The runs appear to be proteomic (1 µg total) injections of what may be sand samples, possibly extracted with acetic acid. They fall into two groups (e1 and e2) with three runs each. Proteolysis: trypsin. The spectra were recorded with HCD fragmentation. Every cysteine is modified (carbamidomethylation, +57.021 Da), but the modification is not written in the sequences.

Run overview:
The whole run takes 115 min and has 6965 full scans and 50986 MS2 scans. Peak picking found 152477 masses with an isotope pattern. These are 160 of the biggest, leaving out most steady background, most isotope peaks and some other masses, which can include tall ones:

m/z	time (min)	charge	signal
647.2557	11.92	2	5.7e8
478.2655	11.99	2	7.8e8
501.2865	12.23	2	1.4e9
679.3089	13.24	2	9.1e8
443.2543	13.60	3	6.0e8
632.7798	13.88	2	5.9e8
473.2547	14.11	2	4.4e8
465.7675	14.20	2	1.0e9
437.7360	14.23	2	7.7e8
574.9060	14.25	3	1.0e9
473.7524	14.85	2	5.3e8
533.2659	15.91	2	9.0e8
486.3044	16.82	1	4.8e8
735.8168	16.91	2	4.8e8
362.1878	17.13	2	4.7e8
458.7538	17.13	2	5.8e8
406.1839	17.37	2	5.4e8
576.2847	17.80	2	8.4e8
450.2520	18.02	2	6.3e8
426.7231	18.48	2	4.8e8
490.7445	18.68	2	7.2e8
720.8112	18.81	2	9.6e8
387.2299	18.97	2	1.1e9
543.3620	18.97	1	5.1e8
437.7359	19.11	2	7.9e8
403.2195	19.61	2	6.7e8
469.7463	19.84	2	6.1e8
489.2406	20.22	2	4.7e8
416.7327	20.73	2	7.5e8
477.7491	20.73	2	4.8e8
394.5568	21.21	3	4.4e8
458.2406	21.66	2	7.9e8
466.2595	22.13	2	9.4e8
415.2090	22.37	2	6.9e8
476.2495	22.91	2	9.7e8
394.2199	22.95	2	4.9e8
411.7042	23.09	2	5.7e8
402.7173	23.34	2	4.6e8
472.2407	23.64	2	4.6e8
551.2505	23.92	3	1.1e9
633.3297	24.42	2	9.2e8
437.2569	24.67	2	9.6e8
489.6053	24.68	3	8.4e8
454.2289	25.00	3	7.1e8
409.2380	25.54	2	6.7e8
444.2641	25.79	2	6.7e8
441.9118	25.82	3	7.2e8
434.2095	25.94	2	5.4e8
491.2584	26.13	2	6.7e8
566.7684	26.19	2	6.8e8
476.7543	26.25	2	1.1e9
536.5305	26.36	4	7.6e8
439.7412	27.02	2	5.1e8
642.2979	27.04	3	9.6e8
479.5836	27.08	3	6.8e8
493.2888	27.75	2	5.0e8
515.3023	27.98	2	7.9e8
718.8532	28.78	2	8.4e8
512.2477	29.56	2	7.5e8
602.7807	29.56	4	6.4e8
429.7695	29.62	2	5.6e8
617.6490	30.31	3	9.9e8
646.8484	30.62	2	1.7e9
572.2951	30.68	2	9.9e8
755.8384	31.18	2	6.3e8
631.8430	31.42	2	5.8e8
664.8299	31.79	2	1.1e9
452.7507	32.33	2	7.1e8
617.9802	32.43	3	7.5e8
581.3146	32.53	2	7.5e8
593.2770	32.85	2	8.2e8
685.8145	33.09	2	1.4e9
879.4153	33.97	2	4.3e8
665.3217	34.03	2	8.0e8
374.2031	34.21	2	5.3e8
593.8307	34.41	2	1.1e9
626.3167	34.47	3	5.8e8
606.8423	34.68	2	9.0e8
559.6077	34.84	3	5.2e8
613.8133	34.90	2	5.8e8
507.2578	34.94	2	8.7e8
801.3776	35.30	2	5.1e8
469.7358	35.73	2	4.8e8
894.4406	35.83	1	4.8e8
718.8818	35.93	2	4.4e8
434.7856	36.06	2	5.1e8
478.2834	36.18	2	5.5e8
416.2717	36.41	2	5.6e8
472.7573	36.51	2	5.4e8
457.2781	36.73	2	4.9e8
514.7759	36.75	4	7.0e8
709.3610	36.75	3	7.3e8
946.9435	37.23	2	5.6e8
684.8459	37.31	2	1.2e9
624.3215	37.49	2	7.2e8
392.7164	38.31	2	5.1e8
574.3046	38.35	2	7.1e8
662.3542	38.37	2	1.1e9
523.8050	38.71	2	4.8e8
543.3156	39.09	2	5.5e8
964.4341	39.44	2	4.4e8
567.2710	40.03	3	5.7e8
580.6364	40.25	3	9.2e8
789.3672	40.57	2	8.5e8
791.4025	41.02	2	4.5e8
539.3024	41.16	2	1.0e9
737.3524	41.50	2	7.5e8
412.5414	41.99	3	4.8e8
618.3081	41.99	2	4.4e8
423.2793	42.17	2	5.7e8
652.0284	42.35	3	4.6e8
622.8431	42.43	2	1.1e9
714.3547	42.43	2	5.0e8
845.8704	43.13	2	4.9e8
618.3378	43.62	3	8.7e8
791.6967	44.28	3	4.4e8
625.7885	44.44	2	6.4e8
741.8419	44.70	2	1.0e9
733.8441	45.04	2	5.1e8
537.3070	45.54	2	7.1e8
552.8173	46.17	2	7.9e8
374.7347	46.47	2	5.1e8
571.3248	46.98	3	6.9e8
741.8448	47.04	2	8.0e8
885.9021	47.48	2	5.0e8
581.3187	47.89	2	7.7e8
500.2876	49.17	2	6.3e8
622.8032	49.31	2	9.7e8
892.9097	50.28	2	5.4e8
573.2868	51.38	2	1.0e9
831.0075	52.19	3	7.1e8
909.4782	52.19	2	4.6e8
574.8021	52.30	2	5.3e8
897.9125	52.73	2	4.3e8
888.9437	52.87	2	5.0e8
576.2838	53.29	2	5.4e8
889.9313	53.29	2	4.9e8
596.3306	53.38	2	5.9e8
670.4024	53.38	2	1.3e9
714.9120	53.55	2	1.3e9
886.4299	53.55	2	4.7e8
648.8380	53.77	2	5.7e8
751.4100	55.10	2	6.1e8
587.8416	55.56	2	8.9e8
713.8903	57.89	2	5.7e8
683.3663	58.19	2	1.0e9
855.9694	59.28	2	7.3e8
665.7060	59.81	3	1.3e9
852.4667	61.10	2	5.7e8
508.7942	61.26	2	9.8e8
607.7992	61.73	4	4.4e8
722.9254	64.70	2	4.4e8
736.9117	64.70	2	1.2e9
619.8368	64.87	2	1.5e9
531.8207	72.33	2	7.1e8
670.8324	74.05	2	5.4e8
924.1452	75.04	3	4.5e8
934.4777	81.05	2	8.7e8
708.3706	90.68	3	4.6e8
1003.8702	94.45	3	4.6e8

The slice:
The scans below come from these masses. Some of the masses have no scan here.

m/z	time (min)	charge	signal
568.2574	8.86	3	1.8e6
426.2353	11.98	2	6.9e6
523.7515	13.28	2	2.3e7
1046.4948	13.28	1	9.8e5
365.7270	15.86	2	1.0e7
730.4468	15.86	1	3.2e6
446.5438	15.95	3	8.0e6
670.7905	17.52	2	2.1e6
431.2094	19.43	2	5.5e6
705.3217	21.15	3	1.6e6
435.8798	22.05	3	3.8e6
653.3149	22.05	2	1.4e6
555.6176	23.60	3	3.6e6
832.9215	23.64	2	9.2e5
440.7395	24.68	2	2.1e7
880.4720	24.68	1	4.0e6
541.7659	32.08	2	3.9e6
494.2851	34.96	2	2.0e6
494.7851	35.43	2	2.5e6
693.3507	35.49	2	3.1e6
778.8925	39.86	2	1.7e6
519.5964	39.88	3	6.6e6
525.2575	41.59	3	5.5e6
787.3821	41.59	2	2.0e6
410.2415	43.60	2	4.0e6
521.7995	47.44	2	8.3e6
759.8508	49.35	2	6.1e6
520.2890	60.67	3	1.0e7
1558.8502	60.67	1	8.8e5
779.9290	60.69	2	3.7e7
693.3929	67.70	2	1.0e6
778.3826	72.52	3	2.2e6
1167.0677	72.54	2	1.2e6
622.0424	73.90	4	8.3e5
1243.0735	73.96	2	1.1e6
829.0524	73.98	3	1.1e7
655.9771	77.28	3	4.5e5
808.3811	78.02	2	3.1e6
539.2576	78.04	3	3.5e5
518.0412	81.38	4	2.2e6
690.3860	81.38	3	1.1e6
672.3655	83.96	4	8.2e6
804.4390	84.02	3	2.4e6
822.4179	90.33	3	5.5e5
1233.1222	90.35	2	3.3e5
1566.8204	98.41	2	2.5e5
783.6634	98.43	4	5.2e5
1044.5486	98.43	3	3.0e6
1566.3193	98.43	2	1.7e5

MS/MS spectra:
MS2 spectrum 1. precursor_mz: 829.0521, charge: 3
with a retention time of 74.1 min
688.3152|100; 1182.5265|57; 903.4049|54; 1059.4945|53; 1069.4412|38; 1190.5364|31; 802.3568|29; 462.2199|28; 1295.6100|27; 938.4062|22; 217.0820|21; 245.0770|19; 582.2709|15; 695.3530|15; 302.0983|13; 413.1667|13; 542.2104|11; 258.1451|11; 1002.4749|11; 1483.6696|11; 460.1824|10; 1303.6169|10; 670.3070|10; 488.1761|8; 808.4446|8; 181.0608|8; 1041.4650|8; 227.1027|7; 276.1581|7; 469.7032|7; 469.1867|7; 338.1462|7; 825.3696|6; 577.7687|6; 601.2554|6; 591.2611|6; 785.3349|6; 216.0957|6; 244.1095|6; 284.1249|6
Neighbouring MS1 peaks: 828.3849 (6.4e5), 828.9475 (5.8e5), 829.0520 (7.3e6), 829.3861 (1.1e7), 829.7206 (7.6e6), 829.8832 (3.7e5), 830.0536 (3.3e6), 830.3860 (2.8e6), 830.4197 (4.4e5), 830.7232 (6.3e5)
Matched peaks: 276.1581 y2 +EK; 462.2199 y4 +GE; 591.2611 y5 +E; 688.3152 y6 +P; 802.3568 y7 +N; 903.4049 y8 +T; 1002.4749 y9 +V; 1059.4945 y10 +G; 1190.5364 y11 +M; 1303.6169 y12 +I; 245.0770 b2 +DE; 302.0983 b3 +G; 488.1761 b4 +W; 938.4062 b8; 469.7032 b8++; 1069.4412 b9 +M; 1182.5265 b10 +L; 1295.6100 b11 +I; 1483.6696 b13 +MG; 258.1451 y2-H2O; 670.3070 y6-H2O; 785.3349 y7-NH3; 217.0820 a2; 460.1824 a4; 216.0957 int(TN); 227.1027 int(PE); 244.1095 int(GW); 284.1249 int(PEG); 338.1462 int(AEH); 413.1667 int(PEGE); 469.1867 int(AEHM); 542.2104 int(PEGEE)
Likeliest peptide: DEGWLAEHMLIMGVTNPEGEEK - 0.99

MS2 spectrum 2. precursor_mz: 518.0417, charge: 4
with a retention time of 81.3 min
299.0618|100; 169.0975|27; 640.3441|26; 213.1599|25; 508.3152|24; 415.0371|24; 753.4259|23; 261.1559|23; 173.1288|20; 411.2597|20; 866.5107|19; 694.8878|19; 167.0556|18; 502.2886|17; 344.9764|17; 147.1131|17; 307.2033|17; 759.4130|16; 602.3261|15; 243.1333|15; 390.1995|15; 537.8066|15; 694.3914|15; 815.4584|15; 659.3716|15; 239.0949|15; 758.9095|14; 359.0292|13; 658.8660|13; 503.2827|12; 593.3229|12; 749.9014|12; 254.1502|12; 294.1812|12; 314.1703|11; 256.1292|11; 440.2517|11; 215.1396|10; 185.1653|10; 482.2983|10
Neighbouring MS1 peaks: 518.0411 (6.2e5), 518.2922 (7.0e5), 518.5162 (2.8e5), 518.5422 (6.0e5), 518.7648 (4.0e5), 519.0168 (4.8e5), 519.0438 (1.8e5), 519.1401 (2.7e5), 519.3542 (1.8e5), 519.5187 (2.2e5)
Matched peaks: 147.1131 y1 +K; 261.1559 y3 +GG; 390.1995 y4 +E; 503.2827 y5 +L; 640.3441 y6 +H; 502.2886 y9++ +HLI; 537.8066 y10++ +A; 694.3914 y13++ +ALE; 758.9095 y14++ +E; 815.4584 y15++ +L; 169.0975 b2 +AP; 440.2517 b5 +ASL; 753.4259 b8 +LEA; 866.5107 b9 +L; 602.3261 b12++ +EAH; 658.8660 b13++ +L; 749.9014 y14-H2O++; 593.3229 b12-H2O++; 215.1396 int(LE-CO); 243.1333 int(LE); 256.1292 int(PAS); 314.1703 int(LEA); 482.2983 int(PASLL); 659.3716 b13++ M+1; 694.8878 y13++ M+1; 759.4130 y14++ M+1
Likeliest peptide: APASLLEALEAHLIHLEGGK - 0.99

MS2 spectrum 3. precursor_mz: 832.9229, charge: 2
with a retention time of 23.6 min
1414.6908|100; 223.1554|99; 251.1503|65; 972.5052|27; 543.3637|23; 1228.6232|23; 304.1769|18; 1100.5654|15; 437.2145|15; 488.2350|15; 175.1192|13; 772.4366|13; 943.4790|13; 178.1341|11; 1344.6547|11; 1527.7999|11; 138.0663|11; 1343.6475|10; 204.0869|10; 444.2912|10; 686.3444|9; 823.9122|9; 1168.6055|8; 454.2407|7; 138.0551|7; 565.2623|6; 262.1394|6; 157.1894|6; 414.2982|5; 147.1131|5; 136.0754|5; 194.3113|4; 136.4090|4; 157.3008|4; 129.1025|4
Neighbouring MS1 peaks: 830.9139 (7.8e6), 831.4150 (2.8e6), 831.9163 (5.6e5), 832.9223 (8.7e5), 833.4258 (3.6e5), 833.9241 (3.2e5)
Matched peaks: 175.1192 y1 +R; 444.2912 y4 +AVV; 543.3637 y5 +V; 772.4366 y7 +ND; 972.5052 y9 +AE; 1100.5654 y10 +Q; 1228.6232 y11 +Q; 1343.6475 y12 +D; 1414.6908 y13 +A; 1527.7999 y14 +I; 251.1503 b2 +HI; 437.2145 b4 +AD; 565.2623 b5 +Q; 304.1769 b3-H2O; 223.1554 a2; 823.9122 p-H2O++; 1344.6547 y12 M+1
Likeliest peptide: HIADQQAENDVAVVR - 0.99

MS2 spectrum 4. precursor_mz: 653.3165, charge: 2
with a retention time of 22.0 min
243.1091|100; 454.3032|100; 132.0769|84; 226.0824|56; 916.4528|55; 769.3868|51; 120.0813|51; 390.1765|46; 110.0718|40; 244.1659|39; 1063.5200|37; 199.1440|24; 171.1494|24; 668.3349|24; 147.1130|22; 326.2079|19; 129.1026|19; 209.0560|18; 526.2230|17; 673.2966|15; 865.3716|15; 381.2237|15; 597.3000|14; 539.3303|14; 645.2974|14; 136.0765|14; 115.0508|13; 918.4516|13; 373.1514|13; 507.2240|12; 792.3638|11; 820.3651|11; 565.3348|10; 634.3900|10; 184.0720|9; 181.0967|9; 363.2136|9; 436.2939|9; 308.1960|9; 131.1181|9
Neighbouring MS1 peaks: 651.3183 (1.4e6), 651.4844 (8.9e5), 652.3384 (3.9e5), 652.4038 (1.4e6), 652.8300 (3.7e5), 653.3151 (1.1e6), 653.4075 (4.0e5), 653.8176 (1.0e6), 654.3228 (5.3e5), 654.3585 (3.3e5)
Matched peaks: 147.1130 y1 +K; 244.1659 y2 +P; 381.2237 y3 +H; 597.3000 y5 +SE; 668.3349 y6 +A; 769.3868 y7 +T; 916.4528 y8 +F; 1063.5200 y9 +F; 243.1091 b2 +NQ; 390.1765 b3 +F; 129.1026 y1-H2O; 363.2136 y3-H2O; 226.0824 b2-NH3; 373.1514 b3-NH3; 110.0718 Imm-H; 120.0813 Imm-F
Likeliest peptide: NQFFTASEHPK - 0.99

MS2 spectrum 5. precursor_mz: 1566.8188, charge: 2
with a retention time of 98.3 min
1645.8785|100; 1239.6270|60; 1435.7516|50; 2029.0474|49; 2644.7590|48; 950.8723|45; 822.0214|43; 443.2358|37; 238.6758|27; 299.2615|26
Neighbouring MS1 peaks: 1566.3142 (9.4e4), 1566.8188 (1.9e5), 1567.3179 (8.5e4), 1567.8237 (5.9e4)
Matched peaks: 1239.6270 y11; 1435.7516 y13 +PV; 1645.8785 y15 +PI
Likeliest peptide: FTNEVDVGQIGINVPIPVPLPMFSFTGSR as its M+1 isotope - 0.55

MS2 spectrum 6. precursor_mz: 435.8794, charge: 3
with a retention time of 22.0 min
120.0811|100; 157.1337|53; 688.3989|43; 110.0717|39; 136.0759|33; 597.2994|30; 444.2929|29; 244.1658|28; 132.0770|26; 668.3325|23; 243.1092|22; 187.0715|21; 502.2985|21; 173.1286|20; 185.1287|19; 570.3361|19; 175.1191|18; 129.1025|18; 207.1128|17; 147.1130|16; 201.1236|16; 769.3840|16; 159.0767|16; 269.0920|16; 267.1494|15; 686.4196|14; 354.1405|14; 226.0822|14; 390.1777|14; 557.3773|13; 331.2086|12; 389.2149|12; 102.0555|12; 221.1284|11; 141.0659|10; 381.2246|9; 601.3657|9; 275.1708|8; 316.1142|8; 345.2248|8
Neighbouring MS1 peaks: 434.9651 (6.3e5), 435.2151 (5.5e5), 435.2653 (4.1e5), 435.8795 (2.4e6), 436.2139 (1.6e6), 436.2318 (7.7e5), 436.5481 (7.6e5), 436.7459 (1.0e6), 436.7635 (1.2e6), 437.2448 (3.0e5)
The same neutral mass as scan 4, at another charge and at about the same time. The peaks in common include scan 4's b2, b3, y1, y2, y3, y5, y6 and y7.
Matched peaks: 147.1130 y1 +K; 244.1658 y2 +P; 381.2246 y3 +H; 597.2994 y5 +SE; 668.3325 y6 +A; 769.3840 y7 +T; 243.1092 b2 +NQ; 390.1777 b3 +F; 129.1025 y1-H2O; 226.0822 b2-NH3; 354.1405 int(SEH); 102.0555 Imm-E; 110.0717 Imm-H; 120.0811 Imm-F
Likeliest peptide: NQFFTASEHPK - 0.99

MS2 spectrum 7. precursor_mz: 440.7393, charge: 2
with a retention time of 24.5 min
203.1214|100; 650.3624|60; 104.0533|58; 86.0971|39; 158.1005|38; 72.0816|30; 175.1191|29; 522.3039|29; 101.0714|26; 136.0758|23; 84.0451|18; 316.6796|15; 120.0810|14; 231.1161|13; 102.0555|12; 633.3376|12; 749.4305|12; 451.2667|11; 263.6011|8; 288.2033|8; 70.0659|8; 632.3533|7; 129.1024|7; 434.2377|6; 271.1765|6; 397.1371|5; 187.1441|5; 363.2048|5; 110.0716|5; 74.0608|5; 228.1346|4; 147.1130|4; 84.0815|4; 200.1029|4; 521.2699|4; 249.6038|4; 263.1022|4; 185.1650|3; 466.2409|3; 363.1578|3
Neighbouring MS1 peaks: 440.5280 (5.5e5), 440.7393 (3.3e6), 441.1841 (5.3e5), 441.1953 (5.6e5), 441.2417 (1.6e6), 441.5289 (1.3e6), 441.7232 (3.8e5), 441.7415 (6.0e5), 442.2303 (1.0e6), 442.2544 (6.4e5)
Matched peaks: 175.1191 y1 +R; 288.2033 y2 +L; 451.2667 y3 +Y; 522.3039 y4 +A; 650.3624 y5 +Q; 749.4305 y6 +V; 231.1161 b2 +MV; 271.1765 y2-NH3; 434.2377 y3-NH3; 633.3376 y5-NH3; 203.1214 a2; 200.1029 int(QA); 228.1346 int(VQ); 72.0816 Imm-V; 84.0451 Imm-Q-NH3; 86.0971 Imm-L/I; 101.0714 Imm-Q; 104.0533 Imm-M; 136.0758 Imm-Y
Likeliest peptide: MVQAYLR - 0.99

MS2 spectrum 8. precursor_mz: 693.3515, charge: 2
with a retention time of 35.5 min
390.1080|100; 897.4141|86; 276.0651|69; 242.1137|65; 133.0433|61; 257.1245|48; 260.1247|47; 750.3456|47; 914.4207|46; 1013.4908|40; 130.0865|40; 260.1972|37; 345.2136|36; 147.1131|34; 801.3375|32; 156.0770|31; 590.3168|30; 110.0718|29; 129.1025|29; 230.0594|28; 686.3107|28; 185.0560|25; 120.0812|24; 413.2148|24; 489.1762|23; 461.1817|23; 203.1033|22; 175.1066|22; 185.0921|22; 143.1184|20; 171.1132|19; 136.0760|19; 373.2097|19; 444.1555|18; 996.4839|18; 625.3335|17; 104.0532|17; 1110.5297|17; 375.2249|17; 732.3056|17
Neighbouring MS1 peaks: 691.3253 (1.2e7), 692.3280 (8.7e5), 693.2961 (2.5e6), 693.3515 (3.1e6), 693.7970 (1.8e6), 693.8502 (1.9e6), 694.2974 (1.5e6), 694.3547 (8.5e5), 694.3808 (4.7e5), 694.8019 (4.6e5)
Matched peaks: 147.1131 y1 +K; 373.2097 y3 +PE; 686.3107 b6; 1013.4908 b9 +VVE; 129.1025 y1-H2O; 130.0865 y1-NH3
Likeliest peptide: KAEDQNVVEPEK - 0.90
Probable co-eluting peptide: CDNVFCSGADLK, 2+, precursor 693.30. Ions: 260.1972 y2; 276.0651 b2; 375.2249 y3; 390.1080 b3; 489.1762 b4; 590.3168 y6; 750.3456 y7; 897.4141 y8; 996.4839 y9; 1110.5297 y10

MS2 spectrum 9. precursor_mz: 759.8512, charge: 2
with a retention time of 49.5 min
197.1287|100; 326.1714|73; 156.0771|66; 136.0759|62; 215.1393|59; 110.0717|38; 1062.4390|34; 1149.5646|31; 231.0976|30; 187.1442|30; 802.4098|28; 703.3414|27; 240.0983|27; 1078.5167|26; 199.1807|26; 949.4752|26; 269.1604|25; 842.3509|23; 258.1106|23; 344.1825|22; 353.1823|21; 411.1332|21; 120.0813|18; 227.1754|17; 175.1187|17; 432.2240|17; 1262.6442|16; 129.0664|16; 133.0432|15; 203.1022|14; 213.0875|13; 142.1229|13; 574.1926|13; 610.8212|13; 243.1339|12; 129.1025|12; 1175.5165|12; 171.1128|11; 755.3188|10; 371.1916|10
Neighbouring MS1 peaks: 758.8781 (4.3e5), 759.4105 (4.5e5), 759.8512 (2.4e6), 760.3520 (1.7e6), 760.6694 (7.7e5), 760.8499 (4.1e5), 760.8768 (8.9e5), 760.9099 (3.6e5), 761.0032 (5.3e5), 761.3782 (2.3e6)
Matched peaks: 156.0771 y1 +H; 269.1604 y2 +I; 432.2240 y3 +Y; 755.3188 y5 +CY; 842.3509 y6 +S; 1062.4390 y8 +GY; 1175.5165 y9 +I; 215.1393 b2 +IT; 344.1825 b3 +E; 197.1287 b2-H2O; 326.1714 b3-H2O; 187.1442 a2; 171.1128 int(IG); 203.1022 int(TE-CO); 213.0875 int(TE-H2O); 231.0976 int(TE); 243.1339 int(EI); 411.1332 int(YSC); 110.0717 Imm-H; 133.0432 Imm-C(cam); 136.0759 Imm-Y
Likeliest peptide: ITEIGYSCYYIH - 0.99

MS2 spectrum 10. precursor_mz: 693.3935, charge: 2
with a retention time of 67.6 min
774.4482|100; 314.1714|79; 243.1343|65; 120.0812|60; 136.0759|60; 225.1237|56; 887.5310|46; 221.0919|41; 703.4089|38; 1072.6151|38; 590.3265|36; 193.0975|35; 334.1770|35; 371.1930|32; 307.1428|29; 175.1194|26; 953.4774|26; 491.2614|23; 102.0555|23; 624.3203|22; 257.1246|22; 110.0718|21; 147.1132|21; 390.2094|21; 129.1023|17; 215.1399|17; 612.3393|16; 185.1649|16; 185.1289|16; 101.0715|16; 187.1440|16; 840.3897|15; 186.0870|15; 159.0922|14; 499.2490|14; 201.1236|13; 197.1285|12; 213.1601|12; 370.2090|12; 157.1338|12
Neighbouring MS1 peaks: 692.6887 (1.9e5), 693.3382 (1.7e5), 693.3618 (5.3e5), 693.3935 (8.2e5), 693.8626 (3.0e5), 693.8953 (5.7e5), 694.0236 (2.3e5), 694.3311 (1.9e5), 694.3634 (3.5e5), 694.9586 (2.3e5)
Matched peaks: 175.1194 y1 +R; 390.2094 y4 +GAS; 491.2614 y5 +T; 590.3265 y6 +V; 703.4089 y7 +I; 774.4482 y8 +A; 887.5310 y9 +I; 1072.6151 y11 +GQ; 243.1343 b2 +(+42.01)-SL; 314.1714 b3 +A; 371.1930 b4 +G; 499.2490 b5 +Q; 612.3393 b6 +I; 225.1237 b2-H2O; 102.0555 a1; 215.1399 a2; 157.1338 int(LA-CO); 185.1289 int(LA); 185.1649 int(IV-CO); 186.0870 int(GQ); 201.1236 int(VT); 213.1601 int(IV); 257.1246 int(AGQ); 370.2090 int(LAGQ); 101.0715 Imm-Q
Likeliest peptide: (+42.01)-SLAGQIAIVTGASR - 0.99

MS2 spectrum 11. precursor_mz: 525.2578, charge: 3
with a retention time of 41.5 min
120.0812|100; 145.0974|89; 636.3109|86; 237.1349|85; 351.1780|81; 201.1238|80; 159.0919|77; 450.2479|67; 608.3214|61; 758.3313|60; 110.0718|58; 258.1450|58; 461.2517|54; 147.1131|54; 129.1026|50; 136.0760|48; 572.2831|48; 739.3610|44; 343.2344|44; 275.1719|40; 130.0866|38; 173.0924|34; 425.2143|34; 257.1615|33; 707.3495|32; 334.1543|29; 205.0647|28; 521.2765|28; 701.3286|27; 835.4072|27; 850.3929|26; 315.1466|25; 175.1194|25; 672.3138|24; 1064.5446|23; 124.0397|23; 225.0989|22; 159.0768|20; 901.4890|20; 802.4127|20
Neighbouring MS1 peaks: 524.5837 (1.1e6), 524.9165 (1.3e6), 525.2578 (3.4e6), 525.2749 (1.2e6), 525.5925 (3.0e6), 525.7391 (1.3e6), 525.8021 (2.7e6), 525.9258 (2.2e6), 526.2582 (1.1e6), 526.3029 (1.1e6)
Matched peaks: 147.1131 y1 +K; 275.1719 y2 +Q; 461.2517 y3 +W; 608.3214 y4 +F; 739.3610 y5 +M; 237.1349 b2 +VH; 351.1780 b3 +N; 450.2479 b4 +V; 636.3109 b6 +AD; 707.3495 b7 +A; 835.4072 b8 +Q; 129.1026 y1-H2O; 130.0866 y1-NH3; 257.1615 y2-H2O; 258.1450 y2-NH3; 850.3929 y6-NH3; 334.1543 b3-NH3; 315.1466 int(WQ); 110.0718 Imm-H; 120.0812 Imm-F; 159.0919 Imm-W
Likeliest peptide: VHNVADAQMFWQK - 0.99

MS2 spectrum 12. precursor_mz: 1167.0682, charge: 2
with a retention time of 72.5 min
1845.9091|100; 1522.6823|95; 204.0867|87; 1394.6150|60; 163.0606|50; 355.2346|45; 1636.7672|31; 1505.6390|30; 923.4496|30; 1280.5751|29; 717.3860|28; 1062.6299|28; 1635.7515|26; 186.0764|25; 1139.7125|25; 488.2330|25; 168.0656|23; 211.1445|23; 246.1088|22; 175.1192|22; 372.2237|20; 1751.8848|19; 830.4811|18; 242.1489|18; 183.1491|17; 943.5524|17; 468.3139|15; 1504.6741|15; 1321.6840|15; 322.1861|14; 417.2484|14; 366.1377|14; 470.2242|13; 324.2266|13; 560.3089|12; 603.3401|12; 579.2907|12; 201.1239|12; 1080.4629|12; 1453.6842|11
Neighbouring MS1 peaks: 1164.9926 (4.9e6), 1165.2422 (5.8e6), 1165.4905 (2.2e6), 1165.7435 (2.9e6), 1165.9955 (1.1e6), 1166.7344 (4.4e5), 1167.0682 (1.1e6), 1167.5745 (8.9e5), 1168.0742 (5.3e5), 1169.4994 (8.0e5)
Matched peaks: 175.1192 y1 +R; 322.1861 y2 +F; 579.2907 y4 +QE; 1080.4629 y8; 1280.5751 y10 +LS; 1394.6150 y11 +N; 1522.6823 y12 +Q; 1635.7515 y13 +I; 1845.9091 y15 +PL; 923.4496 y15++; 246.1088 b3 +TGS; 488.2330 b5 +LE; 1504.6741 y12-H2O; 1505.6390 y12-NH3; 470.2242 b5-H2O; 183.1491 int(PL-CO); 201.1239 int(SL); 211.1445 int(PL); 242.1489 int(IQ); 324.2266 int(PLI); 355.2346 int(LIQ); 1636.7672 y13 M+1
Likeliest peptide: TGSLEPLIQNLSNEEEQEFR - 0.99

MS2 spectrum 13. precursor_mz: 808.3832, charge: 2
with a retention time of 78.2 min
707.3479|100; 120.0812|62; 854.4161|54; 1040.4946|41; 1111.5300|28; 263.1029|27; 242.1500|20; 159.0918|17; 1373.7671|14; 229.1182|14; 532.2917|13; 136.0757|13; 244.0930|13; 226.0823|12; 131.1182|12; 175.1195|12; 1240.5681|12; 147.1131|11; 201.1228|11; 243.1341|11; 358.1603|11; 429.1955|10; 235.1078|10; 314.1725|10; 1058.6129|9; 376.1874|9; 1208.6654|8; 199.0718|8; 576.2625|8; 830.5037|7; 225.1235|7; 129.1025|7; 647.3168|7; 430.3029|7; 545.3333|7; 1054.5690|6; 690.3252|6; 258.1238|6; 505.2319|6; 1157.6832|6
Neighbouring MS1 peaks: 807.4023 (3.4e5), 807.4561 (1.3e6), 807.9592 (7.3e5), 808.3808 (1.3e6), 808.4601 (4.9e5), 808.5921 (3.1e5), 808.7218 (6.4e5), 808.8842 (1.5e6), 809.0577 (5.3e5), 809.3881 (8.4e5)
Matched peaks: 175.1195 y1 +R; 707.3479 y7; 854.4161 y8 +F; 1040.4946 y9 +W; 1111.5300 y10 +A; 1240.5681 y11 +E; 263.1029 b2 +FD; 376.1874 b3 +L; 505.2319 b4 +E; 576.2625 b5 +A; 690.3252 y7-NH3; 235.1078 a2; 201.1228 int(DL-CO); 225.1235 int(LE-H2O); 229.1182 int(DL); 243.1341 int(LE); 258.1238 int(AW); 314.1725 int(LEA); 358.1603 int(DLE); 429.1955 int(DLEA); 120.0812 Imm-F; 136.0757 Imm-Y; 159.0918 Imm-W
Likeliest peptide: FDLEAWFPGSGAYR - 0.99

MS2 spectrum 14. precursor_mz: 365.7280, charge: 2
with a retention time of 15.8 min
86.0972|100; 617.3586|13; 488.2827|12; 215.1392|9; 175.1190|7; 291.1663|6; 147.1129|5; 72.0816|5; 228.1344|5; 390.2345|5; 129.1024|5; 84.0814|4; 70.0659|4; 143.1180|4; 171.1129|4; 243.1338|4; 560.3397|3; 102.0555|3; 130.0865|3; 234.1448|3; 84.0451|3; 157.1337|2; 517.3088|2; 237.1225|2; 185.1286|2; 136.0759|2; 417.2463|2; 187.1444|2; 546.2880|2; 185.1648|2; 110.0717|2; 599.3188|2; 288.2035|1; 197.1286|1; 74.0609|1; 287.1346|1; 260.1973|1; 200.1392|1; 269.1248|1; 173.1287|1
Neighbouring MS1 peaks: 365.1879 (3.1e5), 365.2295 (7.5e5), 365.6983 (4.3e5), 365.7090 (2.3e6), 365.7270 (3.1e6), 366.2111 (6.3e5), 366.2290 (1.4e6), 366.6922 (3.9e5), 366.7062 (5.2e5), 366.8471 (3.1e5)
Matched peaks: 147.1129 y1 +K; 234.1448 y2 +S; 291.1663 y3 +G; 390.2345 y4 +V; 560.3397 y6 +GI; 617.3586 y7 +G; 171.1129 b2 +LG; 228.1344 b3 +G; 129.1024 y1-H2O; 130.0865 y1-NH3; 143.1180 a2; 200.1392 a3; 72.0816 Imm-V; 84.0814 Imm-K-NH3; 86.0972 Imm-L/I
Likeliest peptide: LGGIVGSK - 0.99

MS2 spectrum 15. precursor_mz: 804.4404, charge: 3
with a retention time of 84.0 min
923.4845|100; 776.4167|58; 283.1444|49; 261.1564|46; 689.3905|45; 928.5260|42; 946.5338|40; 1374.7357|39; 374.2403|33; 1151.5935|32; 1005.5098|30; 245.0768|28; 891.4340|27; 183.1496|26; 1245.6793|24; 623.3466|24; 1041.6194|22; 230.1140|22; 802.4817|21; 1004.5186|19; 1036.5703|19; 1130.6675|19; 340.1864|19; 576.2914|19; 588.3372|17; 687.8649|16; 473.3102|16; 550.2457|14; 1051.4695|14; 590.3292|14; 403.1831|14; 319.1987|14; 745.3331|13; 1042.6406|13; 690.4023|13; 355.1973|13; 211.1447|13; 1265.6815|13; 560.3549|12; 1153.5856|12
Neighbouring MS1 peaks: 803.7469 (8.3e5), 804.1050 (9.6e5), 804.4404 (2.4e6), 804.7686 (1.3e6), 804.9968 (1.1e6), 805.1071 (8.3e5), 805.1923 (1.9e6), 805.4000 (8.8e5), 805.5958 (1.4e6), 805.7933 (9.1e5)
Matched peaks: 261.1564 y2 +NK; 374.2403 y3 +I; 473.3102 y4 +V; 588.3372 y5 +D; 776.4167 y7 +ST; 923.4845 y8 +F; 1036.5703 y9 +I; 560.3549 b5; 689.3905 b6 +E; 802.4817 b7 +L; 946.5338 b9 +GS; 1130.6675 b11 +LA; 1245.6793 b12 +D; 623.3466 b12++; 1374.7357 b13 +E; 687.8649 b13++; 928.5260 b9-H2O; 1041.6194 b10-H2O; 183.1496 int(PI-CO); 211.1447 int(PI); 245.0768 int(DE); 403.1831 int(STDV); 590.3292 int(PIHLE)
Likeliest peptide: VPIHLELGSLADEIFSTDVINK as its M+1 isotope - 0.99

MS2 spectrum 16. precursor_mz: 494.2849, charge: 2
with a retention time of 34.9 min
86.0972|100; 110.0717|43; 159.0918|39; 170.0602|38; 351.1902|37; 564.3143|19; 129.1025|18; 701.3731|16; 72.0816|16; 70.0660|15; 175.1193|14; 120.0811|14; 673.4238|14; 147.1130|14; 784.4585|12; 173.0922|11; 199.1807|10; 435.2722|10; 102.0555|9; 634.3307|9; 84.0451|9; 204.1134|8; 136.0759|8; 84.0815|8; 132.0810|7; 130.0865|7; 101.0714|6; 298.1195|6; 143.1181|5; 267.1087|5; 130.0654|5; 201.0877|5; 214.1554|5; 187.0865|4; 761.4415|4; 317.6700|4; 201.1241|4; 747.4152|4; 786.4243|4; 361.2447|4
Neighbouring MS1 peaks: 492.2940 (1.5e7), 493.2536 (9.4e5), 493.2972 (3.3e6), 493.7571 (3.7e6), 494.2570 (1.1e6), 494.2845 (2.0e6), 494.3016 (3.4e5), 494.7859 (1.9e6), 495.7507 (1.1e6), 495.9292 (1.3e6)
Matched peaks: 147.1130 y1 +K; 361.2447 y3 +TI; 673.4238 y7; 129.1025 y1-H2O; 130.0865 y1-NH3; 784.4585 y8-NH3; 298.1195 b2-NH3; 84.0451 Imm-Q-NH3; 84.0815 Imm-K-NH3; 86.0972 Imm-L/I; 101.0714 Imm-Q; 159.0918 Imm-W
Likeliest peptide: WQGALATIK - 0.90

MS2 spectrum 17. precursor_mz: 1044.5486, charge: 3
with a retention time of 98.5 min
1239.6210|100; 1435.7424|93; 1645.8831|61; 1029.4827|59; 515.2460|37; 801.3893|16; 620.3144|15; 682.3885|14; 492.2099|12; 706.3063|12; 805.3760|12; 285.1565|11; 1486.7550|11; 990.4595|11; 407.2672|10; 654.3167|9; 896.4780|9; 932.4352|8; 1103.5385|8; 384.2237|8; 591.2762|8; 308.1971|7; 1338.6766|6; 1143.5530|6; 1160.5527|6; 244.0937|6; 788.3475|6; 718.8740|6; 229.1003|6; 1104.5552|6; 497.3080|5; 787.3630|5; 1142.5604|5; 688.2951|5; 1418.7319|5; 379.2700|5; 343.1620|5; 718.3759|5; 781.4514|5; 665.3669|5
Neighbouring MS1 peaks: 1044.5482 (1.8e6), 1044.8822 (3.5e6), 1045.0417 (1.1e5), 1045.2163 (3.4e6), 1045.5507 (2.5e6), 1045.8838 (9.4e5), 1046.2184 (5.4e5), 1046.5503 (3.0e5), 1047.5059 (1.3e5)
Matched peaks: 654.3167 y6; 801.3893 y7 +F; 932.4352 y8 +M; 1029.4827 y9 +P; 515.2460 y9++; 1142.5604 y10 +L; 1239.6210 y11 +P; 620.3144 y11++; 1435.7424 y13 +PV; 718.3759 y13++; 1645.8831 y15 +PI; 492.2099 b4; 591.2762 b5 +V; 706.3063 b6 +D; 805.3760 b7 +V; 990.4595 b9 +GQ; 1103.5385 b10 +I; 1160.5527 b11 +G; 1486.7550 b14 +INV; 688.2951 b6-H2O; 787.3630 b7-H2O; 788.3475 b7-NH3; 229.1003 int(PM); 244.0937 int(NE); 285.1565 int(VGQ); 308.1971 int(PIP); 343.1620 int(NEV); 384.2237 int(GINV); 407.2672 int(VPIP); 718.8740 y13++ M+1
Likeliest peptide: FTNEVDVGQIGINVPIPVPLPMFSFTGSR - 0.99

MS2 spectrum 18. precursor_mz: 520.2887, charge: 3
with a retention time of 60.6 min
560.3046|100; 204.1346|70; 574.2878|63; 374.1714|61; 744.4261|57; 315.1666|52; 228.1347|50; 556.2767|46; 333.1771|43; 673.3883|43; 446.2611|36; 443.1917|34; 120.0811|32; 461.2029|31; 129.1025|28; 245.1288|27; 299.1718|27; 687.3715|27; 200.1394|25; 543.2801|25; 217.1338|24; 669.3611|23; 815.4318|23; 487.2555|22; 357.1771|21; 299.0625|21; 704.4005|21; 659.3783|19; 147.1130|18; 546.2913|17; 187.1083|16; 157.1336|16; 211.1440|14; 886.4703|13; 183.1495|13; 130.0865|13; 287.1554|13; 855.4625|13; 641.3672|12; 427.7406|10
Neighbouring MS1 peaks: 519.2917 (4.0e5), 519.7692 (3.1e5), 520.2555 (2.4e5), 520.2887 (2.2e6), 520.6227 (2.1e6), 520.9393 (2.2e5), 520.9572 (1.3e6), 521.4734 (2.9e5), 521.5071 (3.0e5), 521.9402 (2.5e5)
Matched peaks: 147.1130 y1 +K; 204.1346 y2 +G; 333.1771 y3 +E; 446.2611 y4 +L; 560.3046 y5 +N; 673.3883 y6 +I; 744.4261 y7 +A; 211.1440 b2 +LP; 487.2555 b4 +FE; 574.2878 b5 +S; 687.3715 b6 +I; 815.4318 b7 +Q; 886.4703 b8 +A; 129.1025 y1-H2O; 130.0865 y1-NH3; 187.1083 y2-NH3; 315.1666 y3-H2O; 543.2801 y5-NH3; 855.4625 y8-NH3; 427.7406 y8-H2O++; 556.2767 b5-H2O; 669.3611 b6-H2O; 183.1495 a2; 546.2913 a5; 659.3783 a6; 200.1394 int(IN-CO); 217.1338 int(PF-CO); 228.1347 int(IN); 245.1288 int(PF); 299.1718 int(AIN); 357.1771 int(NLE); 374.1714 int(PFE); 461.2029 int(PFES); 120.0811 Imm-F
Likeliest peptide: LPFESIQAINLEGK - 0.98

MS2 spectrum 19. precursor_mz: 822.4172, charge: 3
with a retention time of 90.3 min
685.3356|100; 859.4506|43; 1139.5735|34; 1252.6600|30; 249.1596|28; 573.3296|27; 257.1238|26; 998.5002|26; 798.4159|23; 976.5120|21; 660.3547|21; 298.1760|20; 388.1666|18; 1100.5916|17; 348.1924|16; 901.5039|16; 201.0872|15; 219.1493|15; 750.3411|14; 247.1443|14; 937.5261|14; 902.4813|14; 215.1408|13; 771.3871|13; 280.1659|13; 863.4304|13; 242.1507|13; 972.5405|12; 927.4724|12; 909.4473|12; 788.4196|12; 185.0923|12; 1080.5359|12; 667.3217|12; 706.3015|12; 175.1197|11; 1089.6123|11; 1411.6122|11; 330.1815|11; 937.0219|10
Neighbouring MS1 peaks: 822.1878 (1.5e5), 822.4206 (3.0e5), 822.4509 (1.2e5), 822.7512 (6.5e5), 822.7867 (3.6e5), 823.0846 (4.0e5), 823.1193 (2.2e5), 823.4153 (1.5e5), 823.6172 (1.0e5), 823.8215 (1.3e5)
Matched peaks: 257.1238 y2 +TH; 388.1666 y3 +M; 685.3356 y6 +PSI; 798.4159 y7 +L; 927.4724 y8 +E; 998.5002 y9 +A; 247.1443 b2 +VF; 348.1924 b3 +T; 667.3217 y6-H2O; 909.4473 y8-H2O; 330.1815 b3-H2O; 219.1493 a2; 280.1659 int(LPS-H2O); 298.1760 int(LPS)
Likeliest peptide: VFTLAESLGGYESLAELPSIMTH - 0.90

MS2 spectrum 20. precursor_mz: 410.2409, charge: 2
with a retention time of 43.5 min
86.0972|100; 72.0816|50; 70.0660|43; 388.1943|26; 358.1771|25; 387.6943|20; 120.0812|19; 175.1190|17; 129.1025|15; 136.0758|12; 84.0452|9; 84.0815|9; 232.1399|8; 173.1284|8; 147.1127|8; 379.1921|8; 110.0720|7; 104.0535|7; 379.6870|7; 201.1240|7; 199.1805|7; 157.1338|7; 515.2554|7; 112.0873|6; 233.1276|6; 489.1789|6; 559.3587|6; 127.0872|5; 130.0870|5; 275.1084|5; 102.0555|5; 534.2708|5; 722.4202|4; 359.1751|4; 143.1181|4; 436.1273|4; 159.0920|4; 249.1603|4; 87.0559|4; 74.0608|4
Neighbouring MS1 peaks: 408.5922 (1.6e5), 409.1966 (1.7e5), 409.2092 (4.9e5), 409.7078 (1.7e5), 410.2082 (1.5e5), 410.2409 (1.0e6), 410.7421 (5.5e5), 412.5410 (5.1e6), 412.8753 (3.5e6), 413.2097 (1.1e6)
Matched peaks: none made
Likeliest peptide: unassigned

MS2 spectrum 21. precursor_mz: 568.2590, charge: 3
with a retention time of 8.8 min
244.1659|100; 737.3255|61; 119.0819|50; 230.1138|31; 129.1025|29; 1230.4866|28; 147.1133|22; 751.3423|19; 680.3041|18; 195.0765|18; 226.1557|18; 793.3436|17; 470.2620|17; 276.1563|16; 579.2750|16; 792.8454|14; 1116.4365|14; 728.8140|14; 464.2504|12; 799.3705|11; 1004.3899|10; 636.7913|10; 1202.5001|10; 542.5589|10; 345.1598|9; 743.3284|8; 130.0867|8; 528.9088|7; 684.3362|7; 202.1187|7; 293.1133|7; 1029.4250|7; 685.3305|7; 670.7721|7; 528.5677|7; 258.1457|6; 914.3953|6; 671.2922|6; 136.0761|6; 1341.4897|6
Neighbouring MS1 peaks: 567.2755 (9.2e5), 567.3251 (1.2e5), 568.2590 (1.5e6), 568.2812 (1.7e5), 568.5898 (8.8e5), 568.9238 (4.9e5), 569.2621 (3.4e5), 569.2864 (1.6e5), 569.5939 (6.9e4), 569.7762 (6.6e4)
Matched peaks: 147.1133 y1 +K; 244.1659 y2 +P; 470.2620 y4 +PE; 464.2504 y8++; 579.2750 y10++ +DD; 636.7913 y11++ +D; 680.3041 y12++ +S; 737.3255 y13++ +N; 230.1138 b2 +TQ; 129.1025 y1-H2O; 130.0867 y1-NH3; 226.1557 y2-H2O; 671.2922 y12-H2O++; 728.8140 y13-NH3++; 792.8454 y14-NH3++; 202.1187 a2; 793.3436 y14-NH3++ M+1
Likeliest peptide: TQNSDDDATREPEPK - 0.99

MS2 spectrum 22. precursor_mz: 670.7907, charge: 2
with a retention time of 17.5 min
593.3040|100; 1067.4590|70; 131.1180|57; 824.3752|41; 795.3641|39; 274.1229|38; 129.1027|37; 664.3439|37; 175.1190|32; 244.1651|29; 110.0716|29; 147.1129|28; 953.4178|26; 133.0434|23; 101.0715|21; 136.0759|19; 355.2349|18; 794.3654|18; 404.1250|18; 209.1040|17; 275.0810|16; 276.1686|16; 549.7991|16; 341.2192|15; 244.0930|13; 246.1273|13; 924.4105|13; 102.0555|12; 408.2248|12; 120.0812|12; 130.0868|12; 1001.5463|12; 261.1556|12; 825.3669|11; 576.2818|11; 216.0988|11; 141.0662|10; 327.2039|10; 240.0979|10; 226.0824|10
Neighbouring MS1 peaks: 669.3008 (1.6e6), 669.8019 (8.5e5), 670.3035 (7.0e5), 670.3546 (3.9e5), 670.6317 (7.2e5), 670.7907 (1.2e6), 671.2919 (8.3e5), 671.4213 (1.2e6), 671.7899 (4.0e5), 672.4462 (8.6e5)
Matched peaks: 175.1190 y1 +R; 276.1686 y2 +T; 593.3040 y5 +PGY; 664.3439 y6 +A; 824.3752 y7 +C; 953.4178 y8 +E; 1067.4590 y9 +N; 274.1229 b2 +LC; 576.2818 y5-NH3; 246.1273 a2; 216.0988 int(NE-CO); 226.0824 int(NE-H2O); 244.0930 int(NE); 275.0810 int(CN); 404.1250 int(CNE); 102.0555 Imm-E; 133.0434 Imm-C(cam); 136.0759 Imm-Y
Likeliest peptide: LCNECAPGYTR - 0.99

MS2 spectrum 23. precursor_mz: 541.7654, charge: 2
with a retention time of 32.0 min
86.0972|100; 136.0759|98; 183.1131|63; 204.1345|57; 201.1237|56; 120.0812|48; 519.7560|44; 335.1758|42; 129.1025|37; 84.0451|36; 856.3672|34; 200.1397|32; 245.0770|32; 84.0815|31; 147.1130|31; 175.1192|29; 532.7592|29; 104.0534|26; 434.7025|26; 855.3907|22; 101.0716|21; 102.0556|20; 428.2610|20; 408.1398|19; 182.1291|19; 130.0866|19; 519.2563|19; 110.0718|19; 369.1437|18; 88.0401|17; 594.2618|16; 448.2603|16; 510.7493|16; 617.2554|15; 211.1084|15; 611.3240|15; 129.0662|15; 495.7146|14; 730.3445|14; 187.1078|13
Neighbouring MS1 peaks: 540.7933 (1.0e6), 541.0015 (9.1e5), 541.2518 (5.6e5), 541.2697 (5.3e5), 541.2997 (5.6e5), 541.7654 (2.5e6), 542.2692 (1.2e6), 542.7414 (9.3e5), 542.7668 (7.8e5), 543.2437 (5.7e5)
Matched peaks: 147.1130 y1 +K; 204.1345 y2 +G; 335.1758 y3 +M; 448.2603 y4 +L; 611.3240 y5 +Y; 855.3907 y7 +DE; 129.1025 y1-H2O; 130.0866 y1-NH3; 187.1078 y2-NH3; 211.1084 b2-NH3; 617.2554 b5-H2O; 730.3445 b6-H2O; 101.0716 a1; 200.1397 a2; 532.7592 p-H2O++; 245.0770 int(DE); 408.1398 int(DEY); 84.0451 Imm-E-H2O; 84.0815 Imm-K-NH3; 86.0972 Imm-L/I; 88.0401 Imm-D; 102.0556 Imm-E; 104.0534 Imm-M; 136.0759 Imm-Y
Likeliest peptide: QVDEYLMGK - 0.99

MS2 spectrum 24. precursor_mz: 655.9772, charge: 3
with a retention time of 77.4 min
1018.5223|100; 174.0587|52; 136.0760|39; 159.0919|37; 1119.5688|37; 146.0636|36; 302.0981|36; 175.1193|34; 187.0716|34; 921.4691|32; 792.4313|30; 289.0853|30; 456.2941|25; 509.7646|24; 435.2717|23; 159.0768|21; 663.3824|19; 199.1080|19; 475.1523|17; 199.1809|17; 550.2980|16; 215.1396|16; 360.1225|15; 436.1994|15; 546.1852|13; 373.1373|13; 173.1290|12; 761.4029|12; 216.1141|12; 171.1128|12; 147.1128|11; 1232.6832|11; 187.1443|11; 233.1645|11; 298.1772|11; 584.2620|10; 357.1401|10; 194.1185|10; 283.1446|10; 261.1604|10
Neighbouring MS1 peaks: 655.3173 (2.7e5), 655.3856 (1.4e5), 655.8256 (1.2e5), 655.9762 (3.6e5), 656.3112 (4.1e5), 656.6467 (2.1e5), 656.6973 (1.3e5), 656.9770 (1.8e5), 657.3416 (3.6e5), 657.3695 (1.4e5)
Matched peaks: 175.1193 y1 +R; 435.2717 y3 +FI; 550.2980 y4 +D; 663.3824 y5 +L; 792.4313 y6 +E; 921.4691 y7 +E; 1018.5223 y8 +P; 509.7646 y8++; 1119.5688 y9 +T; 174.0587 b1 +(+42.01)-M; 289.0853 b2 +D; 360.1225 b3 +A; 475.1523 b4 +D; 546.1852 b5 +A; 146.0636 a1; 159.0768 int(AS); 171.1128 int(TP-CO); 187.0716 int(DA); 187.1443 int(TI-CO); 199.1080 int(TP); 215.1396 int(TI); 233.1645 int(FI-CO); 261.1604 int(FI); 302.0981 int(DAD); 373.1373 int(DADA)
Likeliest peptide: (+42.01)-MDADASTITPEELDFIR - 0.99

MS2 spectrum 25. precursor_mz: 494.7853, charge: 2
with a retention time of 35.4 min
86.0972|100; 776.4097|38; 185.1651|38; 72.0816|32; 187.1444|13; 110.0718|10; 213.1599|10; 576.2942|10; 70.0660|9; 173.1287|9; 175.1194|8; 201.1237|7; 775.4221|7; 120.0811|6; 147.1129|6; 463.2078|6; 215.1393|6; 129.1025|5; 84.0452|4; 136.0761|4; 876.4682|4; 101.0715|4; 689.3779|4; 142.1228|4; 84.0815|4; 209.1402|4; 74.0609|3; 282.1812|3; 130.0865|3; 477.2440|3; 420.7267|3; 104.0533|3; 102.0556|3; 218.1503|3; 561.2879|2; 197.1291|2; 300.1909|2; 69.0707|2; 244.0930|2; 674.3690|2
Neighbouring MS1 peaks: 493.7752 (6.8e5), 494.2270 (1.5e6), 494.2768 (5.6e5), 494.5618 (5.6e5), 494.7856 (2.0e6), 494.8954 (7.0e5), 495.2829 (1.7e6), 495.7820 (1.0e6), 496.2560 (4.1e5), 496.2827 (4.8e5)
Matched peaks: 175.1194 y1 +R; 463.2078 y3 +CQ; 576.2942 y4 +L; 689.3779 y5 +I; 776.4097 y6 +S; 213.1599 b2 +VI; 300.1909 b3 +S; 282.1812 b3-H2O; 185.1651 a2; 173.1287 int(IS-CO); 201.1237 int(IS); 72.0816 Imm-V; 84.0452 Imm-Q-NH3; 86.0972 Imm-L/I; 101.0715 Imm-Q
Likeliest peptide: VISILCQR - 0.99

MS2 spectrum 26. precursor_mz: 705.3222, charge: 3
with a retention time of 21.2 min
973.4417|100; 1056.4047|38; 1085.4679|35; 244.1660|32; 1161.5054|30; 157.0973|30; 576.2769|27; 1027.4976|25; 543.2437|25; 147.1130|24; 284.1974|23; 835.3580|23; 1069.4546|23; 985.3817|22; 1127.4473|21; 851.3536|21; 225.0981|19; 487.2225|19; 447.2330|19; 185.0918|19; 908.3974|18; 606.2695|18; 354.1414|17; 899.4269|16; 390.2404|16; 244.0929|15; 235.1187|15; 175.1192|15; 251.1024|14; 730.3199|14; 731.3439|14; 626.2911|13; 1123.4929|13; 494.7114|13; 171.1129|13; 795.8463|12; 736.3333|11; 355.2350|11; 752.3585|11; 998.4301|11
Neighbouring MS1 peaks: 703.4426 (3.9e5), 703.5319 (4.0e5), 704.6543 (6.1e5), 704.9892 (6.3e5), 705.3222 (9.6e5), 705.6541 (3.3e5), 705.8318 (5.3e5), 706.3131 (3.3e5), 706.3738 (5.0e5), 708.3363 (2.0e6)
Matched peaks: 147.1130 y1 +K; 736.3333 y6; 851.3536 y7 +D; 494.7114 y8++ +H; 1085.4679 y9 +P; 543.2437 y9++; 795.8463 y13++; 185.0918 b2 +SP; 752.3585 b7; 899.4269 b8 +F; 157.0973 a2; 354.1414 int(SHE)
Likeliest peptide: SPISHETFQPHDECNSVK as its M+2 isotope - 0.99

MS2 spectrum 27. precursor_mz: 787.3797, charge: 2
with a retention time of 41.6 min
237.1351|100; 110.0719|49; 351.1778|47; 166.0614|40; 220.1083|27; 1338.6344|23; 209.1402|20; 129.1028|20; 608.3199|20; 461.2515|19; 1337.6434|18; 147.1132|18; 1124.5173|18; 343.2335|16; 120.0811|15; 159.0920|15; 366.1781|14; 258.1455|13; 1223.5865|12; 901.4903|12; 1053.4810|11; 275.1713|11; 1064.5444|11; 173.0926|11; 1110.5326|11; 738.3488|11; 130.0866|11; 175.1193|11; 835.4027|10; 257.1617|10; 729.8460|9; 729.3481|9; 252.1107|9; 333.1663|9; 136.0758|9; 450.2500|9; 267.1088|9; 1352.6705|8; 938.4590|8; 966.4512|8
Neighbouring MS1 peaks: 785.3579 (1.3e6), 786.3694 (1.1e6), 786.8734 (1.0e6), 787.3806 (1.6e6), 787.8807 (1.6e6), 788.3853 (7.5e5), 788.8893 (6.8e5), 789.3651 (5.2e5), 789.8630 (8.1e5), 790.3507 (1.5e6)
The same neutral mass as scan 11, in a different charge state and at about the same time. The peaks in common include scan 11's b2, b3, b4, b8, y1, y2, y3 and y4.
Matched peaks: 147.1132 y1 +K; 275.1713 y2 +Q; 461.2515 y3 +W; 608.3199 y4 +F; 938.4590 y7 +AQM; 1053.4810 y8 +D; 1124.5173 y9 +A; 1223.5865 y10 +V; 1337.6434 y11 +N; 237.1351 b2 +VH; 351.1778 b3 +N; 450.2500 b4 +V; 835.4027 b8; 966.4512 b9 +M; 129.1028 y1-H2O; 130.0866 y1-NH3; 257.1617 y2-H2O; 258.1455 y2-NH3; 729.3481 y12-NH3++; 333.1663 b3-H2O; 209.1402 a2; 252.1107 int(HN); 110.0719 Imm-H; 120.0811 Imm-F; 159.0920 Imm-W; 729.8460 y12-NH3++ M+1
Likeliest peptide: VHNVADAQMFWQK - 0.90

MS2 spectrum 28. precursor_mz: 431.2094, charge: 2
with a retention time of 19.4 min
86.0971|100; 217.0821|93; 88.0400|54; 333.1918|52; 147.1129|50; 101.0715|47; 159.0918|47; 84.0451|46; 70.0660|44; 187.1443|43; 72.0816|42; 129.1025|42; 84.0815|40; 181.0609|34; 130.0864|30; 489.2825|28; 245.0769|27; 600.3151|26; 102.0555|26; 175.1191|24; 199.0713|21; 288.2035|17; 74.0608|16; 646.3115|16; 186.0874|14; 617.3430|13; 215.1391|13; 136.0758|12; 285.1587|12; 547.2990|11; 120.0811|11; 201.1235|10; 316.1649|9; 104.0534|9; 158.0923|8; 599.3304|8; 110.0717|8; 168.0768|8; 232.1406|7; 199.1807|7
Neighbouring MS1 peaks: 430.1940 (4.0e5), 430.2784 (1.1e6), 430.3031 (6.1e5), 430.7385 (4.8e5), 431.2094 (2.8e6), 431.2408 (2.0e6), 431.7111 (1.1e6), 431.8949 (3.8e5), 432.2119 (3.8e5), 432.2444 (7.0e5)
Matched peaks: 147.1129 y1 +K; 333.1918 y2 +W; 489.2825 y4 +GV; 617.3430 y5 +Q; 245.0769 b2 +DE; 129.1025 y1-H2O; 130.0864 y1-NH3; 316.1649 y2-NH3; 600.3151 y5-NH3; 88.0400 a1; 217.0821 a2; 158.0923 int(QG-CO); 186.0874 int(QG); 72.0816 Imm-V; 84.0451 Imm-E-H2O; 84.0815 Imm-K-NH3; 101.0715 Imm-Q; 102.0555 Imm-E; 159.0918 Imm-W
Likeliest peptide: DEQGVWK - 0.80

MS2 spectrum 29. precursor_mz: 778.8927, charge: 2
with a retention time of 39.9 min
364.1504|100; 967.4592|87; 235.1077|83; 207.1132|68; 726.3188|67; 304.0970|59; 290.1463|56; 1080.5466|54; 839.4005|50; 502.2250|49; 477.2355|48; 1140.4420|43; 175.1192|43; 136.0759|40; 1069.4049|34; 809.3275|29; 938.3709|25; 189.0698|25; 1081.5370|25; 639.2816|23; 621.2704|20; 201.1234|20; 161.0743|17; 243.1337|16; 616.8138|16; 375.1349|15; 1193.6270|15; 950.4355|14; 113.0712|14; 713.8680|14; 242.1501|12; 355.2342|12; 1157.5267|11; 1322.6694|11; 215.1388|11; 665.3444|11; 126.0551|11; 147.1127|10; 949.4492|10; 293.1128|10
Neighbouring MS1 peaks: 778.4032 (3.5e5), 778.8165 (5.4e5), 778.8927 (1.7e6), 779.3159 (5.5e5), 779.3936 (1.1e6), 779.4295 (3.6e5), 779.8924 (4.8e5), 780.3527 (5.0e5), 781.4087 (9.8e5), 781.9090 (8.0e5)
Matched peaks: 175.1192 y1 +R; 290.1463 y2 +D; 502.2250 y4 +PD; 639.2816 y5 +H; 726.3188 y6 +S; 839.4005 y7 +I; 967.4592 y8 +Q; 1080.5466 y9 +I; 1193.6270 y10 +L; 1322.6694 y11 +E; 235.1077 b2 +AY; 364.1504 b3 +E; 477.2355 b4 +L; 621.2704 y5-H2O; 949.4492 y8-H2O; 950.4355 y8-NH3; 207.1132 a2; 201.1234 int(IS); 215.1388 int(EL-CO); 242.1501 int(IQ); 243.1337 int(EL); 293.1128 int(YE); 355.2342 int(LIQ); 136.0759 Imm-Y
Likeliest peptide: AYELIQISHPDDR - 0.99

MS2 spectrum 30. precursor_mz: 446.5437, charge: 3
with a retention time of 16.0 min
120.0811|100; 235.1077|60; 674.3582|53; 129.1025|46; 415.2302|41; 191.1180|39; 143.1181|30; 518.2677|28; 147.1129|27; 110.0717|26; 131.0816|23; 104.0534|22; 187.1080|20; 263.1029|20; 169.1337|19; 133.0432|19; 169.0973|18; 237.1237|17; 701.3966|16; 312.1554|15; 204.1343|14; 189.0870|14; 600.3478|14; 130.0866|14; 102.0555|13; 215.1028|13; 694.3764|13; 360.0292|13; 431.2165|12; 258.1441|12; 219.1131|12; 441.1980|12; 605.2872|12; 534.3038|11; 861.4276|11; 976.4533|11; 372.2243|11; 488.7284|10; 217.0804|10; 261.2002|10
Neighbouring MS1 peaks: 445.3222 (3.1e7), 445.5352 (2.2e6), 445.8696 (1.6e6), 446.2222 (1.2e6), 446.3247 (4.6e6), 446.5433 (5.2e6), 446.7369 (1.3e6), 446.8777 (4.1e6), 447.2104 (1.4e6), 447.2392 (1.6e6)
Matched peaks: 147.1129 y1 +K; 204.1343 y2 +G; 415.2302 y4 +PN; 600.3478 y6 +GK; 701.3966 y7 +T; 861.4276 y8 +C; 431.2165 y8++; 976.4533 y9 +D; 488.7284 y9++; 215.1028 b2 +VD; 129.1025 y1-H2O; 130.0866 y1-NH3; 187.1080 a2; 120.0811 Imm-F; 133.0432 Imm-C(cam)
Likeliest peptide: VDFDCTGKPNGK - 0.99

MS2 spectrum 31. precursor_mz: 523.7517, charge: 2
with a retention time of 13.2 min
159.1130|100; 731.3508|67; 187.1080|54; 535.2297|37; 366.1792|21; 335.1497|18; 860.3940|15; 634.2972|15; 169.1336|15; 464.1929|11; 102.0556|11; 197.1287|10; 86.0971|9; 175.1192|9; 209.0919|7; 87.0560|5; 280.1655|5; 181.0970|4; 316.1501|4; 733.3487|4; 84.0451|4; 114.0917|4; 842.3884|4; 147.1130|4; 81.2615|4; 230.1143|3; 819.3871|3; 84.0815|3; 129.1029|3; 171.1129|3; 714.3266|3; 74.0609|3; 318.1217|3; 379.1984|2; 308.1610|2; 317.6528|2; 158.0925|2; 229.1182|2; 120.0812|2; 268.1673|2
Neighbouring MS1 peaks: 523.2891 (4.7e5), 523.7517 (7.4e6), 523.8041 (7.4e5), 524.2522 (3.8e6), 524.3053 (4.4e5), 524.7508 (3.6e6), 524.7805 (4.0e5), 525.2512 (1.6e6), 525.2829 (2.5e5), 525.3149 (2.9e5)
Matched peaks: 175.1192 y1 +R; 335.1497 y2 +C; 464.1929 y3 +E; 535.2297 y4 +A; 634.2972 y5 +V; 317.6528 y5++; 731.3508 y6 +P; 366.1792 y6++; 860.3940 y7 +E; 187.1080 b2 +SV; 316.1501 b3 +E; 158.0925 y1-NH3; 318.1217 y2-NH3; 714.3266 y6-NH3; 842.3884 y7-H2O; 159.1130 a2; 169.1336 int(PV-CO); 171.1129 int(VA); 197.1287 int(PV); 229.1182 int(VE); 268.1673 int(PVA); 84.0451 Imm-E-H2O; 102.0556 Imm-E
Likeliest peptide: SVEPVAECR - 0.99

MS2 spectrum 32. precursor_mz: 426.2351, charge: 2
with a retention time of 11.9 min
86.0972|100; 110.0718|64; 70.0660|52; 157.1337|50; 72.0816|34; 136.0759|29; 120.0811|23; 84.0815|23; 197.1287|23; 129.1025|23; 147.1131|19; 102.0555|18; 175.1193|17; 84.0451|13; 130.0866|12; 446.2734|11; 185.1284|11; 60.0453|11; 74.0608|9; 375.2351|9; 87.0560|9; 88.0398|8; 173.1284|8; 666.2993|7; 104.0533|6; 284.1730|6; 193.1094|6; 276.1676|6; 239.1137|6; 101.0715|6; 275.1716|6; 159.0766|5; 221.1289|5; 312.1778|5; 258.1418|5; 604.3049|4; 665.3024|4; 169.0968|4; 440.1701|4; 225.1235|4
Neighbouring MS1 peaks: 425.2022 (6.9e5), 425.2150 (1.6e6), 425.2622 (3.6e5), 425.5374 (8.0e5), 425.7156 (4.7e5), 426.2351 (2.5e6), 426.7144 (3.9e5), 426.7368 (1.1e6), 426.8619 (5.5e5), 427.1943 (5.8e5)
Matched peaks: 175.1193 y1 +R; 276.1676 y2 +T; 375.2351 y3 +V; 197.1287 b2-H2O; 74.0608 a1; 72.0816 Imm-V; 86.0972 Imm-L/I; 88.0398 Imm-D; 120.0811 Imm-F
Likeliest peptide: TLFDVTR - 0.35

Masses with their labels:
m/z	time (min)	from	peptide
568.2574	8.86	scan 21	TQNSDDDATREPEPK
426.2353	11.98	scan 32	TLFDVTR (only a guess)
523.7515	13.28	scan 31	SVEPVAECR
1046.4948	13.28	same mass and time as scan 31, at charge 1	SVEPVAECR
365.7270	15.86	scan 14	LGGIVGSK
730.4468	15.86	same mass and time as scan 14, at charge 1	LGGIVGSK
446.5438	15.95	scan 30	VDFDCTGKPNGK
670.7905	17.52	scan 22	LCNECAPGYTR
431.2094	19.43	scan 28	DEQGVWK (uncertain)
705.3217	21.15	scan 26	SPISHETFQPHDECNSVK as its M+2 isotope
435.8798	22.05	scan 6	NQFFTASEHPK
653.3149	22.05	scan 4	NQFFTASEHPK
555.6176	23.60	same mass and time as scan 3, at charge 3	HIADQQAENDVAVVR
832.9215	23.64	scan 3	HIADQQAENDVAVVR
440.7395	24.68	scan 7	MVQAYLR
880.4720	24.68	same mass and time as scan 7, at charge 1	MVQAYLR
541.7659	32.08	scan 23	QVDEYLMGK
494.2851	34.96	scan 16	WQGALATIK
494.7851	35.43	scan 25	VISILCQR
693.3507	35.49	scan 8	KAEDQNVVEPEK
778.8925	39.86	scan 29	AYELIQISHPDDR
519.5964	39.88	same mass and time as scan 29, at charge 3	AYELIQISHPDDR
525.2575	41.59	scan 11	VHNVADAQMFWQK
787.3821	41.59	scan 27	VHNVADAQMFWQK
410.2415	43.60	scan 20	no label
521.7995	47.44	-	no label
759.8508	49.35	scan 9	ITEIGYSCYYIH
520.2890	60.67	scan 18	LPFESIQAINLEGK
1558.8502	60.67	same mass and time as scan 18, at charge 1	LPFESIQAINLEGK
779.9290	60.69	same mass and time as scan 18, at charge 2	LPFESIQAINLEGK
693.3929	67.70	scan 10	(+42.01)-SLAGQIAIVTGASR
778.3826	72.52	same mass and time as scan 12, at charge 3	TGSLEPLIQNLSNEEEQEFR
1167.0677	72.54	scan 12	TGSLEPLIQNLSNEEEQEFR
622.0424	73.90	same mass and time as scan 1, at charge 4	DEGWLAEHMLIMGVTNPEGEEK
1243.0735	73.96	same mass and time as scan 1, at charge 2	DEGWLAEHMLIMGVTNPEGEEK
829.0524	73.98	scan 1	DEGWLAEHMLIMGVTNPEGEEK
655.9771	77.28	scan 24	(+42.01)-MDADASTITPEELDFIR
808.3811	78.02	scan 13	FDLEAWFPGSGAYR
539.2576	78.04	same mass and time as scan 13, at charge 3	FDLEAWFPGSGAYR
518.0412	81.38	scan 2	APASLLEALEAHLIHLEGGK
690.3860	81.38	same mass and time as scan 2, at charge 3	APASLLEALEAHLIHLEGGK
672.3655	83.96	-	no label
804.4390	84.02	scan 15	VPIHLELGSLADEIFSTDVINK as its M+1 isotope
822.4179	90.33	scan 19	VFTLAESLGGYESLAELPSIMTH
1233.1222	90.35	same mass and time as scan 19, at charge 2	VFTLAESLGGYESLAELPSIMTH
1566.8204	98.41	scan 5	FTNEVDVGQIGINVPIPVPLPMFSFTGSR as its M+1 isotope (uncertain)
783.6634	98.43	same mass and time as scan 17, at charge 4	FTNEVDVGQIGINVPIPVPLPMFSFTGSR
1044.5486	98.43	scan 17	FTNEVDVGQIGINVPIPVPLPMFSFTGSR
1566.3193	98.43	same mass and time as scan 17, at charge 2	FTNEVDVGQIGINVPIPVPLPMFSFTGSR